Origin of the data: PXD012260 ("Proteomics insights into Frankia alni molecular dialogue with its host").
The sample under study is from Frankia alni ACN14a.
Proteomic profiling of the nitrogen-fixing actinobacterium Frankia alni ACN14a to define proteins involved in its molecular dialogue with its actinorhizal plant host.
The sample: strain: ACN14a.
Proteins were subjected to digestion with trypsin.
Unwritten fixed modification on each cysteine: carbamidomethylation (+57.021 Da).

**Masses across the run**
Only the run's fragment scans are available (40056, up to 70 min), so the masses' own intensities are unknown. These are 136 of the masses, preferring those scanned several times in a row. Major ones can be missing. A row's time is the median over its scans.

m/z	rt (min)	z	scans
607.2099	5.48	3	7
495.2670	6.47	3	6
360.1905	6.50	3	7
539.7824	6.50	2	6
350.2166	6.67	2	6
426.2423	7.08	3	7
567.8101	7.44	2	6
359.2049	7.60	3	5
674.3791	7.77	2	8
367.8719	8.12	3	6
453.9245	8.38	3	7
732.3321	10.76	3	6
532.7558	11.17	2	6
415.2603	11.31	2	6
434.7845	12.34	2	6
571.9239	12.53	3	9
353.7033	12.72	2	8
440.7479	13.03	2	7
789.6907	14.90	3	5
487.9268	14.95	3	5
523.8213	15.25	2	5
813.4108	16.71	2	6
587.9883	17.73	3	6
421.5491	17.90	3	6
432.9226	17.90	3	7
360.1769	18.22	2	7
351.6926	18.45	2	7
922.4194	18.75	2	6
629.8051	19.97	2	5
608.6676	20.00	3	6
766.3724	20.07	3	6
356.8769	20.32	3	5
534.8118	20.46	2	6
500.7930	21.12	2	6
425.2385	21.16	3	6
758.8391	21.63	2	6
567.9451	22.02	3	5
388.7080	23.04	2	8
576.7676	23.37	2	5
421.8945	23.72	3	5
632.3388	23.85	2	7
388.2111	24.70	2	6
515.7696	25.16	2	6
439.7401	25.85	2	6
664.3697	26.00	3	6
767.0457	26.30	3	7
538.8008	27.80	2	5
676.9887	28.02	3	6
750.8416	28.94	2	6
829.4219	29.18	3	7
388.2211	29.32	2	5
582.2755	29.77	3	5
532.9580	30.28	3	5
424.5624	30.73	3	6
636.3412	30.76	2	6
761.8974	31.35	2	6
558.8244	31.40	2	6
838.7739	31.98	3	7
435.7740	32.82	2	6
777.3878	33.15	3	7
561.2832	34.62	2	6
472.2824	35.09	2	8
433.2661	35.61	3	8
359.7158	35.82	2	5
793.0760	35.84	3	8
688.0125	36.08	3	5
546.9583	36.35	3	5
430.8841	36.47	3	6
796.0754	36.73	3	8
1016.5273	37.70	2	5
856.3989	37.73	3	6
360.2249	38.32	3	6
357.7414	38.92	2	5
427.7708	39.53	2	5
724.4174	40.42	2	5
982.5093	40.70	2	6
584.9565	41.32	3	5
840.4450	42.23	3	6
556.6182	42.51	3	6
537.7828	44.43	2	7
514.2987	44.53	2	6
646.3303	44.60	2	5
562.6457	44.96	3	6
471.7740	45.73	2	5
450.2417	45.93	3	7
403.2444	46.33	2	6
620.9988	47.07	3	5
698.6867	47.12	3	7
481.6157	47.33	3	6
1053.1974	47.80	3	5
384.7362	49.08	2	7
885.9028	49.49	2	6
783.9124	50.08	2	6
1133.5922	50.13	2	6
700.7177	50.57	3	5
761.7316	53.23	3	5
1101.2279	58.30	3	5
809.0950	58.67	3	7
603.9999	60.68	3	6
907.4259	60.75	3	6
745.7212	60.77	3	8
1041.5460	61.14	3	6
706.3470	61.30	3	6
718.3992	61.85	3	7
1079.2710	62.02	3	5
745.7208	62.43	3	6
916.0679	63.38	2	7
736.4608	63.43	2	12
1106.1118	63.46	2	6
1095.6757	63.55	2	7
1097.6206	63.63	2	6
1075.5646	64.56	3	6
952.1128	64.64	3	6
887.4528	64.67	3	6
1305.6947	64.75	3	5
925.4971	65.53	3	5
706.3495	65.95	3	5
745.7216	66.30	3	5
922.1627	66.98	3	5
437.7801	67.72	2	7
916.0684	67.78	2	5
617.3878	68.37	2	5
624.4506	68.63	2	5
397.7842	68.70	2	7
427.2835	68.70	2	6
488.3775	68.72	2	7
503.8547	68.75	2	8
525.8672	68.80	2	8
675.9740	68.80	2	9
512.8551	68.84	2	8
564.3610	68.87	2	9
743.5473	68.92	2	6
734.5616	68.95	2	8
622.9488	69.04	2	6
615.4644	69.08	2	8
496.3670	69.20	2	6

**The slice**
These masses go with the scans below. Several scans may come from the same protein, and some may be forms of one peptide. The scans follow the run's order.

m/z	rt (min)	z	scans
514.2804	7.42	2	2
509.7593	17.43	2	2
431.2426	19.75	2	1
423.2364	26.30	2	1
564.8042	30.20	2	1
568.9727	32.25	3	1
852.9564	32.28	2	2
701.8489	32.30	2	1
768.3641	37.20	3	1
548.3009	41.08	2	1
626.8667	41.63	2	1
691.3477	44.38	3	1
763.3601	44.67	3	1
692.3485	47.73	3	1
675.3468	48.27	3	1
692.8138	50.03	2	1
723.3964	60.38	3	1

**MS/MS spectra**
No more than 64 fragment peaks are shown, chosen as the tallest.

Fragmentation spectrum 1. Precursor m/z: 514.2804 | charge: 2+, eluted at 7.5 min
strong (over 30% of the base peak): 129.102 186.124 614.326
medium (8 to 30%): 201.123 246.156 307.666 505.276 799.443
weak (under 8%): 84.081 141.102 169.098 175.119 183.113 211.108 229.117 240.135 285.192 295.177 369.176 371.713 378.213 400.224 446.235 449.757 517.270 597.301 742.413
Annotated peaks: 614.326 = y6, 186.124 = internal GK, 201.123 = a2, 246.156 = y2, 799.443 = y8, 505.276 = parent-H2O++, 307.666 = y6++, 211.108 = b2-H2O, 175.119 = y1, 517.270 = y5, 84.081 = imm(K-NH3), 169.098 = internal PA, 446.235 = y4, 400.224 = y8++, 229.117 = b2, 240.135 = internal PAA, 141.102 = internal PA-CO, 742.413 = y7, 597.301 = y6-NH3, 285.192 = internal VGK, 449.757 = y9++, 369.176 = internal PAAE, 371.713 = y7++
First choice: EVGKPAAEAR
Est. probability: 99%
Also possible: none found

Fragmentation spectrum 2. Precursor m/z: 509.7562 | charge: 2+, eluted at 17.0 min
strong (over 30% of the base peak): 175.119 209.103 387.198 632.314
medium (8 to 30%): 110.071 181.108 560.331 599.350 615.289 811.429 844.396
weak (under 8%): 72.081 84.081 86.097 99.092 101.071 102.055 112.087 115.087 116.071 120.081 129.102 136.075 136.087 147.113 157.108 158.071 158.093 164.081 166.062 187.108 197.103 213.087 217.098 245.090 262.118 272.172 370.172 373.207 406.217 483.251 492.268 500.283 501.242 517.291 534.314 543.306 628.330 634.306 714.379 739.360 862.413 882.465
Annotated peaks: 387.198 = y3, 632.314 = b6, 175.119 = y1, 615.289 = b6-NH3, 844.396 = b8, 120.081 = imm(F), 501.242 = parent-NH3++, 370.172 = y3-NH3, 157.108 = y1-H2O, 72.081 = imm(V), 158.093 = y1-NH3, 112.087 = imm(R-NH3), 213.087 = internal DP, 862.413 = y8, 517.291 = b5, 197.103 = b2-NH3
First choice: RGFVGDPDR
Est. probability: 99%
Also possible: none found
Another precursor seems to contribute: HAPDVPVER (2+, m/z 510.27): 209.103 = b2, 500.283 = y4, 599.350 = y5, 714.379 = y6, 811.429 = y7, 882.465 = y8

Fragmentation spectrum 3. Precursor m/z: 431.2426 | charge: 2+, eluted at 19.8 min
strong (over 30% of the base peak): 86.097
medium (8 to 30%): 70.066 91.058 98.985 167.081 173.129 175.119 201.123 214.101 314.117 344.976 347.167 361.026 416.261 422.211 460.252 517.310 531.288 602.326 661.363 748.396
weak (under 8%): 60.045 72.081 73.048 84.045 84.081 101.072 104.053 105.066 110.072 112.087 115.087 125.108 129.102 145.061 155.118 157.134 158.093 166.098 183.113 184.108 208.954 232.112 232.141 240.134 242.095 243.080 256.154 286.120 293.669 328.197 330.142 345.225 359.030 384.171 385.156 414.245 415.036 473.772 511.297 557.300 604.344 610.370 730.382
Annotated peaks: 86.097 = imm(L/I), 173.129 = a2, 661.363 = y7, 175.119 = y1, 201.123 = b2, 748.396 = y8, 517.310 = y5, 416.261 = y4, 232.141 = y2, 345.225 = y3, 240.134 = b3-H2O, 604.344 = y6, 183.113 = b2-H2O, 158.093 = y1-NH3, 112.087 = imm(R-NH3), 730.382 = y8-H2O, 145.061 = internal SG, 60.045 = imm(S), 328.197 = y3-NH3, 293.669 = y6-H2O++
First choice: LSGSTALGR
Est. probability: 99%
Also possible: none found
Another precursor seems to contribute: QMAAIGDR (2+, m/z 431.22): 347.167 = y3, 460.252 = y4, 531.288 = y5, 602.326 = y6

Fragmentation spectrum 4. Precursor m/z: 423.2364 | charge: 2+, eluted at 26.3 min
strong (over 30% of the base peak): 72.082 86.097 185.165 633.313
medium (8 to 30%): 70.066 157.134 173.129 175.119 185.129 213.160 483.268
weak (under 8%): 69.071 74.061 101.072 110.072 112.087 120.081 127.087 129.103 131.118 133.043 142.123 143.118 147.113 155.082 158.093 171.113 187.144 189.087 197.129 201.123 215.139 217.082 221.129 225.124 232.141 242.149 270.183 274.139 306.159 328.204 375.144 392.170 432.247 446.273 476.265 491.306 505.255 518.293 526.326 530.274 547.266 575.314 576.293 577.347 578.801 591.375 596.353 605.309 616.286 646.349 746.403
Annotated peaks: 86.097 = imm(L/I), 185.165 = a2, 633.313 = y6, 72.082 = imm(V), 175.119 = y1, 213.160 = b2, 185.129 = internal AL, 157.134 = internal AL-CO, 505.255 = y4, 242.149 = internal IGA, 375.144 = y3-NH3, 392.170 = y3, 576.293 = y5, 270.183 = b3, 158.093 = y1-NH3, 232.141 = y2, 171.113 = internal IG, 746.403 = y7, 133.043 = imm(C(cam)), 143.118 = internal IG-CO, 616.286 = y6-NH3, 112.087 = imm(R-NH3)
First choice: VIGALCGR
Est. probability: 99%
Also possible: none found

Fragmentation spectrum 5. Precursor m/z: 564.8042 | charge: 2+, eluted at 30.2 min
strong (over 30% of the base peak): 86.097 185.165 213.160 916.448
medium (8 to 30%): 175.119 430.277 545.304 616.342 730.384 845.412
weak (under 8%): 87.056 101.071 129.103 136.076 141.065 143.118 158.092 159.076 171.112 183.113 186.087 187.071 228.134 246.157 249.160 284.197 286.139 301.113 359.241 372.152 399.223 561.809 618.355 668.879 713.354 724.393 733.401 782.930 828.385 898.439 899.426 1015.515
Annotated peaks: 185.165 = a2, 916.448 = y9, 86.097 = imm(L/I), 213.160 = b2, 430.277 = y4, 845.412 = y8, 730.384 = y7, 545.304 = y5, 175.119 = y1, 616.342 = y6, 1015.515 = y10, 899.426 = y9-NH3, 143.118 = internal VA-CO, 246.157 = y2, 171.112 = internal VA, 301.113 = internal ADN, 359.241 = y3, 284.197 = b3, 187.071 = internal AD, 828.385 = y8-NH3, 87.056 = imm(N), 186.087 = internal NA, 286.139 = internal VAD, 898.439 = y9-H2O, 399.223 = b4, 159.076 = internal AD-CO, 372.152 = internal ADNA, 713.354 = y7-NH3, 158.092 = y1-NH3
First choice: LVADNADALAR
Est. probability: 99%
Also possible: none found

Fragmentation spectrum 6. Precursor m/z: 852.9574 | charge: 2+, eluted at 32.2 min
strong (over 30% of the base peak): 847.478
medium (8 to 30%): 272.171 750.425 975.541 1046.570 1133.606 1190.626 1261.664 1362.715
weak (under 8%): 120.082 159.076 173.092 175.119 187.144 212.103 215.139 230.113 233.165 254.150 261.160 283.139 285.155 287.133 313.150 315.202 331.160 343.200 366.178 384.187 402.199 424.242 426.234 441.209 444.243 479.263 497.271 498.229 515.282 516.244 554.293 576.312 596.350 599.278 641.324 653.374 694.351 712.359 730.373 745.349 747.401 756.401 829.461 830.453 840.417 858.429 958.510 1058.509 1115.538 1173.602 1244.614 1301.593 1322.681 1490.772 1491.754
Annotated peaks: 847.478 = y9, 1190.626 = y13, 975.541 = y10, 1261.664 = y14, 1046.570 = y11, 750.425 = y8, 1362.715 = y15, 1133.606 = y12, 272.171 = y2, 384.187 = internal SAQP, 230.113 = internal TGA, 424.242 = y9++, 254.150 = b3-H2O, 840.417 = b10-H2O, 958.510 = y10-NH3, 830.453 = y9-NH3, 343.200 = b4, 175.119 = y1, 426.234 = b5-H2O, 712.359 = b9-H2O, 215.139 = b2, 497.271 = b6-H2O, 596.350 = y6, 515.282 = b6, 858.429 = b10, 331.160 = internal TGAT, 653.374 = y7, 554.293 = b7-H2O, 1490.772 = y17, 187.144 = a2, 641.324 = b8-H2O, 1173.602 = y13-NH3, 212.103 = internal GPG, 315.202 = a4, 730.373 = b9, 159.076 = internal TG, 173.092 = internal AT, 444.243 = b5, 287.133 = internal SAQ, 366.178 = internal PGPGG, 479.263 = internal PGPGGL
First choice: ITGATAGSAQPPGPGGLPR
Est. probability: 99%
Also possible: none found

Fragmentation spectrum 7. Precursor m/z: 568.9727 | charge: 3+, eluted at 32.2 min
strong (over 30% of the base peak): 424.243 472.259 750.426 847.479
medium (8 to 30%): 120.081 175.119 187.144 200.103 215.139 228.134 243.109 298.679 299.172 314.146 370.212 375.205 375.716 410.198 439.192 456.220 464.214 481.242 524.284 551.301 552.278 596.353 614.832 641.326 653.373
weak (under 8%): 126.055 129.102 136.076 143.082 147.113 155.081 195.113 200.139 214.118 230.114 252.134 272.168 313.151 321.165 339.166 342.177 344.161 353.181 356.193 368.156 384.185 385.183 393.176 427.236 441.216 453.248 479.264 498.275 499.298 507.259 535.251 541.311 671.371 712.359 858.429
Same neutral mass as scan 6, at another charge and at about the same time. The peaks in common include scan 6's b2, b10, y1, y6, y7, y8, y9 and y9++.
Annotated peaks: 424.243 = y9++, 847.479 = y9, 750.426 = y8, 375.716 = y8++, 653.373 = y7, 200.103 = internal AQ, 298.679 = y6++, 596.353 = y6, 228.134 = internal GGL, 187.144 = a2, 641.326 = b8-H2O, 175.119 = y1, 215.139 = b2, 195.113 = internal PP, 499.298 = y5, 384.185 = internal SAQP, 479.264 = internal PGPGGL, 155.081 = internal PG, 252.134 = internal PPG, 712.359 = b9-H2O, 858.429 = b10, 230.114 = internal TGA
First choice: ITGATAGSAQPPGPGGLPR
Est. probability: 90%
Also possible: none found

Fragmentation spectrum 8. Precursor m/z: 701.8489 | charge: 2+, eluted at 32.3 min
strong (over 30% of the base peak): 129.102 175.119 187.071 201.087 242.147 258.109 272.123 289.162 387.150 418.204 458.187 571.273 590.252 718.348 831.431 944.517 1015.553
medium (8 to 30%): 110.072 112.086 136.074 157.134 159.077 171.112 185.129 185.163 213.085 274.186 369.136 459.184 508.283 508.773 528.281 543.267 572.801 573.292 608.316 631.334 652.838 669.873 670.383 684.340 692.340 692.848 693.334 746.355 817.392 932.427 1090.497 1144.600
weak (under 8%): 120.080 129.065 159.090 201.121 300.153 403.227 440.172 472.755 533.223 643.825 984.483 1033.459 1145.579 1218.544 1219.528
Annotated peaks: 175.119 = y1, 242.147 = b3, 932.427 = y8, 1090.497 = y10, 157.134 = a2, 185.129 = b2, 692.848 = parent-H2O++, 693.334 = parent-NH3++, 817.392 = y7, 631.334 = y5, 746.355 = y6, 112.086 = imm(R-NH3), 274.186 = y2, 1218.544 = y12, 1033.459 = y9, 403.227 = y3
First choice: LAGAGTDADIDEVR
Est. probability: 90%
Also possible: none found
Another precursor seems to contribute: DAAEALLKGDENR (2+, m/z 701.35): 187.071 = b2, 258.109 = b3, 289.162 = y2, 387.150 = b4, 418.204 = y3, 458.187 = b5, 533.223 = y4, 590.252 = y5, 831.431 = y7

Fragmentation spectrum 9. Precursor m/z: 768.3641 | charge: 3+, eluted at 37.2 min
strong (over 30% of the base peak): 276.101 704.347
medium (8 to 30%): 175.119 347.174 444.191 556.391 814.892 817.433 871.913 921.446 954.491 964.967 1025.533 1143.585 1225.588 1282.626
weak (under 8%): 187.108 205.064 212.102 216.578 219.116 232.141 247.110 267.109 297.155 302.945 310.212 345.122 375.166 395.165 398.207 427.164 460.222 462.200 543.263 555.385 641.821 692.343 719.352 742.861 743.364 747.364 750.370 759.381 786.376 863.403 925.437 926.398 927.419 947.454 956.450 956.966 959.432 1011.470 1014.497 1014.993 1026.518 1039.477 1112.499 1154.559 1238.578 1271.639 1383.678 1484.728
Annotated peaks: 704.347 = y7, 276.101 = b3, 871.913 = y18++, 817.433 = y8, 964.967 = y20++, 954.491 = y9, 814.892 = y17++, 1025.533 = y10, 444.191 = b5-H2O, 921.446 = y19++, 347.174 = a4, 1282.626 = y13, 175.119 = y1, 1383.678 = y14, 1154.559 = y11, 460.222 = y5, 219.116 = internal M(+15.99)V-CO, 956.450 = y20-NH3++, 375.166 = b4, 1014.993 = y21++ isotope, 462.200 = b5, 743.364 = y15++ isotope, 205.064 = internal GM(+15.99), 742.861 = y15++, 786.376 = y16++, 692.343 = y14++, 232.141 = y2, 863.403 = y18-NH3++, 1014.497 = y21++, 1484.728 = y15, 641.821 = y13++, 247.110 = internal M(+15.99)V, 543.263 = b6-H2O, 212.102 = b3-CH4SO, 187.108 = internal VS
First choice: AGM(+15.99)VSVNGSTTGAEAHLPFGGNGR
Est. probability: 99%
Also possible: none found

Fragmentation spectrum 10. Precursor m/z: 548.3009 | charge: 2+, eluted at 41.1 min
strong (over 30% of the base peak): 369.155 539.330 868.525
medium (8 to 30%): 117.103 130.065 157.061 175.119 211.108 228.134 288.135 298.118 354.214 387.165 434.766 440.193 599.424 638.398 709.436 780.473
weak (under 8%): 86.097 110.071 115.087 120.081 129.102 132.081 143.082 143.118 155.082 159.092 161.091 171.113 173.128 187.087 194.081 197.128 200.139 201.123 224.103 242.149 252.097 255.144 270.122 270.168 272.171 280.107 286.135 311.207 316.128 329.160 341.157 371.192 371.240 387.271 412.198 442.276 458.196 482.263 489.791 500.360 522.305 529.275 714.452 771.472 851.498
Annotated peaks: 539.330 = y5, 369.155 = b3-H2O, 780.473 = y8, 709.436 = y7, 298.118 = b2-H2O, 638.398 = y6, 288.135 = a2, 440.193 = b4-H2O, 175.119 = y1, 354.214 = y3-NH3, 387.165 = b3, 316.128 = b2, 522.305 = y5-NH3, 270.168 = y5++, 371.240 = y3, 329.160 = internal WAA, 143.118 = internal AV-CO, 197.128 = internal VP, 159.092 = imm(W), 171.113 = internal AV, 115.087 = internal AA-CO, 242.149 = internal AAV, 442.276 = y4, 143.082 = internal AA
First choice: EWAAVPAPVR
Est. probability: 98%
Also possible: none found
Another precursor seems to contribute: VQPGDVIIVR (2+, m/z 548.33): 228.134 = b2, 387.271 = y3, 599.424 = y5, 714.452 = y6, 771.472 = y7, 868.525 = y8

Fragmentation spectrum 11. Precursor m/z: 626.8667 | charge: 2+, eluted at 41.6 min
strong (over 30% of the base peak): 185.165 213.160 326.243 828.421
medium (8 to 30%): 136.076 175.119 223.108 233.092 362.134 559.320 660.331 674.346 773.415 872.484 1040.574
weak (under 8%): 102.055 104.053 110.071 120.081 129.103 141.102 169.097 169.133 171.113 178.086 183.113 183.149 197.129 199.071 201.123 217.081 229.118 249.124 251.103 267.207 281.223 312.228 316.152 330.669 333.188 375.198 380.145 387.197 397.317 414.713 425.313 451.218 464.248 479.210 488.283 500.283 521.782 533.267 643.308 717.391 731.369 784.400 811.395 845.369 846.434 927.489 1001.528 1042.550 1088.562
Annotated peaks: 828.421 = y8, 213.160 = b2, 326.243 = b3, 185.165 = a2, 175.119 = y1, 660.331 = y6, 1040.574 = y10, 414.713 = y8++, 330.669 = y6++, 927.489 = y9, 169.133 = internal VP-CO, 169.097 = internal PA, 397.317 = a4, 102.055 = imm(E), 333.188 = y3, 197.129 = internal VP, 141.102 = internal PA-CO, 312.228 = internal VLV, 425.313 = b4, 731.369 = y7, 811.395 = y8-NH3, 464.248 = y9++, 643.308 = y6-NH3
First choice: IVLVPAPTETGR
Est. probability: 99%
Also possible: none found
Another precursor seems to contribute: YSEVVDALAER (2+, m/z 626.31): 251.103 = b2, 375.198 = y3, 380.145 = b3, 479.210 = b4, 488.283 = y4, 559.320 = y5, 674.346 = y6, 773.415 = y7, 872.484 = y8, 1001.528 = y9, 1088.562 = y10

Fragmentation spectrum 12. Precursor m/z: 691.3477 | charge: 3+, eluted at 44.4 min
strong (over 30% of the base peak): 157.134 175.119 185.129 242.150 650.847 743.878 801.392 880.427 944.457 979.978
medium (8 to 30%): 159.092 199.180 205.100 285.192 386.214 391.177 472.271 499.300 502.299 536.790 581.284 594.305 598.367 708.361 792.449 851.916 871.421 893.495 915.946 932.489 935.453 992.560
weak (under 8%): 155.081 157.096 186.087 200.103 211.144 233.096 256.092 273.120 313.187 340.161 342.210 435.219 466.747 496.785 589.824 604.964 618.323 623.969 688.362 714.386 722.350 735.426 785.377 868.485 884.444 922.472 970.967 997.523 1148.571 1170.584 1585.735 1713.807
Relative to scan 8, this peptide measures about 669.34 Da heavier. Recurring here: scan 8's b2, b3 and y1.
Annotated peaks: 944.457 = y18++, 880.427 = y16++, 743.878 = y13++, 650.847 = y11++, 801.392 = y14++, 157.134 = a2, 242.150 = b3, 175.119 = y1, 185.129 = b2, 979.978 = y19++, 536.790 = y9++, 851.916 = y15++, 915.946 = y17++, 708.361 = y12++, 472.271 = y8++, 871.421 = y16-H2O++, 935.453 = y18-H2O++, 285.192 = a4, 594.305 = y10++, 502.299 = y4, 688.362 = y6, 1170.584 = y10-NH3, 970.967 = y19-H2O++, 313.187 = b4, 200.103 = internal AGA, 186.087 = internal GAG, 273.120 = y2-NH3
First choice: LAGAGTDADIDEVRGELVDR
Est. probability: 99%
Also possible: none found

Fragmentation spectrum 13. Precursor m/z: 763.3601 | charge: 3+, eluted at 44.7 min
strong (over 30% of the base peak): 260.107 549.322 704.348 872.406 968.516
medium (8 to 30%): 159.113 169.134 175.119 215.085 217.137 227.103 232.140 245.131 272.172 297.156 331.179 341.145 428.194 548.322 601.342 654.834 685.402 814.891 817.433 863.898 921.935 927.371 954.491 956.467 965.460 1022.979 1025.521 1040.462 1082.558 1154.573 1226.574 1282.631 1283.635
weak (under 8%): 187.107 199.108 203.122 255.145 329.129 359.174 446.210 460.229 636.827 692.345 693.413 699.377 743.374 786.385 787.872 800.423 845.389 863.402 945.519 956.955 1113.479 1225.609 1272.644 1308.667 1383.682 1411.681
Compared with scan 9, the neutral mass is about 15.01 Da lighter. Shared peaks include scan 9's y9, y10, y11, y13, y14, y14++, y16++ and y17++.
Annotated peaks: 704.348 = y7, 872.406 = y18++, 260.107 = b3, 965.460 = y20++, 817.433 = y8, 954.491 = y9, 814.891 = y17++, 428.194 = b5-H2O, 1025.521 = y10, 921.935 = y19++, 331.179 = a4, 175.119 = y1, 1283.635 = y13 isotope, 1282.631 = y13, 1154.573 = y11, 863.898 = y18-NH3++, 232.140 = y2, 159.113 = internal VS-CO, 956.467 = y20-H2O++, 187.107 = internal VS, 460.229 = y5, 359.174 = b4, 692.345 = y14++, 956.955 = y20-NH3++, 863.402 = y18-H2O++, 1383.682 = y14, 786.385 = y16++, 446.210 = b5, 1225.609 = y12
First choice: AGMVSVN(+0.98)GSTTGAEAHLPFGGNGR
Est. probability: 99%
Also possible: none found

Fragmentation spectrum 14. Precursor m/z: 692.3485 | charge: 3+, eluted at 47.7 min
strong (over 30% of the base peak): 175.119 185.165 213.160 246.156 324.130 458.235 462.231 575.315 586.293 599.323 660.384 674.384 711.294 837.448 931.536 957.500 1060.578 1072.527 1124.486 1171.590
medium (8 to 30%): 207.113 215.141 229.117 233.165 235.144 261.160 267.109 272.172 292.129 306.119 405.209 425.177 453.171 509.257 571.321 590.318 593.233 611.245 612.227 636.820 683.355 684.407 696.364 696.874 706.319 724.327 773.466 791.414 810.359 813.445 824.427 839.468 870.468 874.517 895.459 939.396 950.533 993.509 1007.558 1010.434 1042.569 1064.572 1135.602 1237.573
Annotated peaks: none made
First choice: no peptide assigned

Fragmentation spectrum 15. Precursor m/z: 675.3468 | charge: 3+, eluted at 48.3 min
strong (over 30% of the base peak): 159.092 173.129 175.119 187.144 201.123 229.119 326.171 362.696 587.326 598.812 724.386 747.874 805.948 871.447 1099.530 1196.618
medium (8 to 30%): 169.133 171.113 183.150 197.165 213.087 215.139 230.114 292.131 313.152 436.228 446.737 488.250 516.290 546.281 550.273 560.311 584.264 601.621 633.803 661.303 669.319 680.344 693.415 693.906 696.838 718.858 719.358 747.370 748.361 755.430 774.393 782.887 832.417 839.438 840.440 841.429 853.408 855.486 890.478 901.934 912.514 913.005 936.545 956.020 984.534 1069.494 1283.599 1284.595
Annotated peaks: 587.326 = y5, 201.123 = a2, 724.386 = b7, 229.119 = b2, 1099.530 = y9, 175.119 = y1, 832.417 = y15-H2O++, 841.429 = y15++, 719.358 = b13++ isotope, 718.858 = b13++, 550.273 = y9++, 488.250 = y4
First choice: VELPVDASLPHDYVPSER via the M+1 peak
Est. probability: 60%
Also possible: none found

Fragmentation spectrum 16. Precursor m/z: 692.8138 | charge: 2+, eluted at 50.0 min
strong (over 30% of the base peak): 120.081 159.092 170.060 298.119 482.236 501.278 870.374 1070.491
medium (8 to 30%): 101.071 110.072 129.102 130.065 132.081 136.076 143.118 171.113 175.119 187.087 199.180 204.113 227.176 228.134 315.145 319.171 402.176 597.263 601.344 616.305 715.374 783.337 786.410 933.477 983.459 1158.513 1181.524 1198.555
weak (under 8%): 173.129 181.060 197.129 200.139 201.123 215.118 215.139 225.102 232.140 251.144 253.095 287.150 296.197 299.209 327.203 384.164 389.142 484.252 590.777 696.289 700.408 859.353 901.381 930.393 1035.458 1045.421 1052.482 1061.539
Annotated peaks: 159.092 = imm(W), 1070.491 = y9, 870.374 = y7, 298.119 = b2-NH3, 482.236 = y4, 1181.524 = y10-NH3, 315.145 = b2, 175.119 = y1, 597.263 = y5, 983.459 = y8, 783.337 = y6, 101.071 = imm(Q), 1198.555 = y10, 136.076 = imm(Y), 402.176 = b3, 319.171 = y3, 173.129 = internal SL-CO, 201.123 = internal SL, 384.164 = b3-H2O, 590.777 = y10-H2O++, 287.150 = a2, 232.140 = y2, 1052.482 = y9-H2O
First choice: WQSLSWDYSGR
Est. probability: 90%
Also possible: none found
Another precursor seems to contribute: AVGVDAGGCNIQFAVDPATGR (3+, m/z 692.34): 171.113 = b2, 228.134 = b3, 327.203 = b4, 501.278 = y5, 616.305 = y6, 715.374 = y7, 786.410 = y8, 901.381 = b10, 933.477 = y9, 1061.539 = y10

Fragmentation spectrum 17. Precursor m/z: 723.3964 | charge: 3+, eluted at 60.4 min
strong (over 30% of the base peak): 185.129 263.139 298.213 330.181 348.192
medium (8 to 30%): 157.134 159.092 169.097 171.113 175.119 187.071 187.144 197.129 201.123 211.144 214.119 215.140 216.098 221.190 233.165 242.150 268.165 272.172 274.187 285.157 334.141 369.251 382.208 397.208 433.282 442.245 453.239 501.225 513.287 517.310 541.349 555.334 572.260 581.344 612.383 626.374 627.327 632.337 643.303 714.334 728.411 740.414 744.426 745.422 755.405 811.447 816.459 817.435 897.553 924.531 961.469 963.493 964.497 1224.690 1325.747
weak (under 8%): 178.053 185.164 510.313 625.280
Annotated peaks: 185.129 = b2, 298.213 = b3, 157.134 = a2, 159.092 = imm(W), 369.251 = b4, 924.531 = b9, 555.334 = b5, 811.447 = b8, 214.119 = internal AAA, 285.157 = internal AAAA, 242.150 = internal AVA, 442.245 = internal LAWA
First choice: ALLAWAGQLLTAVAGDSVAAAAAG
Est. probability: 90%
Also possible: none found

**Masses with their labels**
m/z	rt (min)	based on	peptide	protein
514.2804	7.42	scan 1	EVGKPAAEAR	aldH
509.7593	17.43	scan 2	RGFVGDPDR	aldH
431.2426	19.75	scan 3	LSGSTALGR	aldH
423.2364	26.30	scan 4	VIGALCGR	aldH
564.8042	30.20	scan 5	LVADNADALAR	aldH
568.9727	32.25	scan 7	ITGATAGSAQPPGPGGLPR	aldH
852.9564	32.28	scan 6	ITGATAGSAQPPGPGGLPR	aldH
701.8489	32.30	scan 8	LAGAGTDADIDEVR	mfd
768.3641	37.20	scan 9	AGM(+15.99)VSVNGSTTGAEAHLPFGGNGR	aldH
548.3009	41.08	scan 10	EWAAVPAPVR	aldH
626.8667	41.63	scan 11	IVLVPAPTETGR	mfd
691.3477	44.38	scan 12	LAGAGTDADIDEVRGELVDR	mfd
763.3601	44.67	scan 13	AGMVSVN(+0.98)GSTTGAEAHLPFGGNGR	aldH
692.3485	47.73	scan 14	not assigned	-
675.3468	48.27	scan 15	VELPVDASLPHDYVPSER via the M+1 peak (uncertain)	mfd, if the peptide is right
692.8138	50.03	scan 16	WQSLSWDYSGR	aldH
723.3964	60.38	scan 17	ALLAWAGQLLTAVAGDSVAAAAAG	mfd

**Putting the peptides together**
- Scans 1, 2, 3, 4, 5, 6, 7, 9, 10, 13 and 16: 9 peptides of aldehyde dehydrogenase (NAD(+)) (aldH, Q0RHH2). These scans cover residues 77-86, 96-106, 111-120, 257-264, 369-396, 401-409, 480-503 and 522-532 of its 553 residues.
- Scans 8, 11, 12 and 17: 4 peptides of Transcription-repair-coupling factor (mfd, Q0RCG4). These scans cover residues 1117-1136, 1202-1213 and 1223-1246 of its 1246 residues. Scan 15 may belong here too.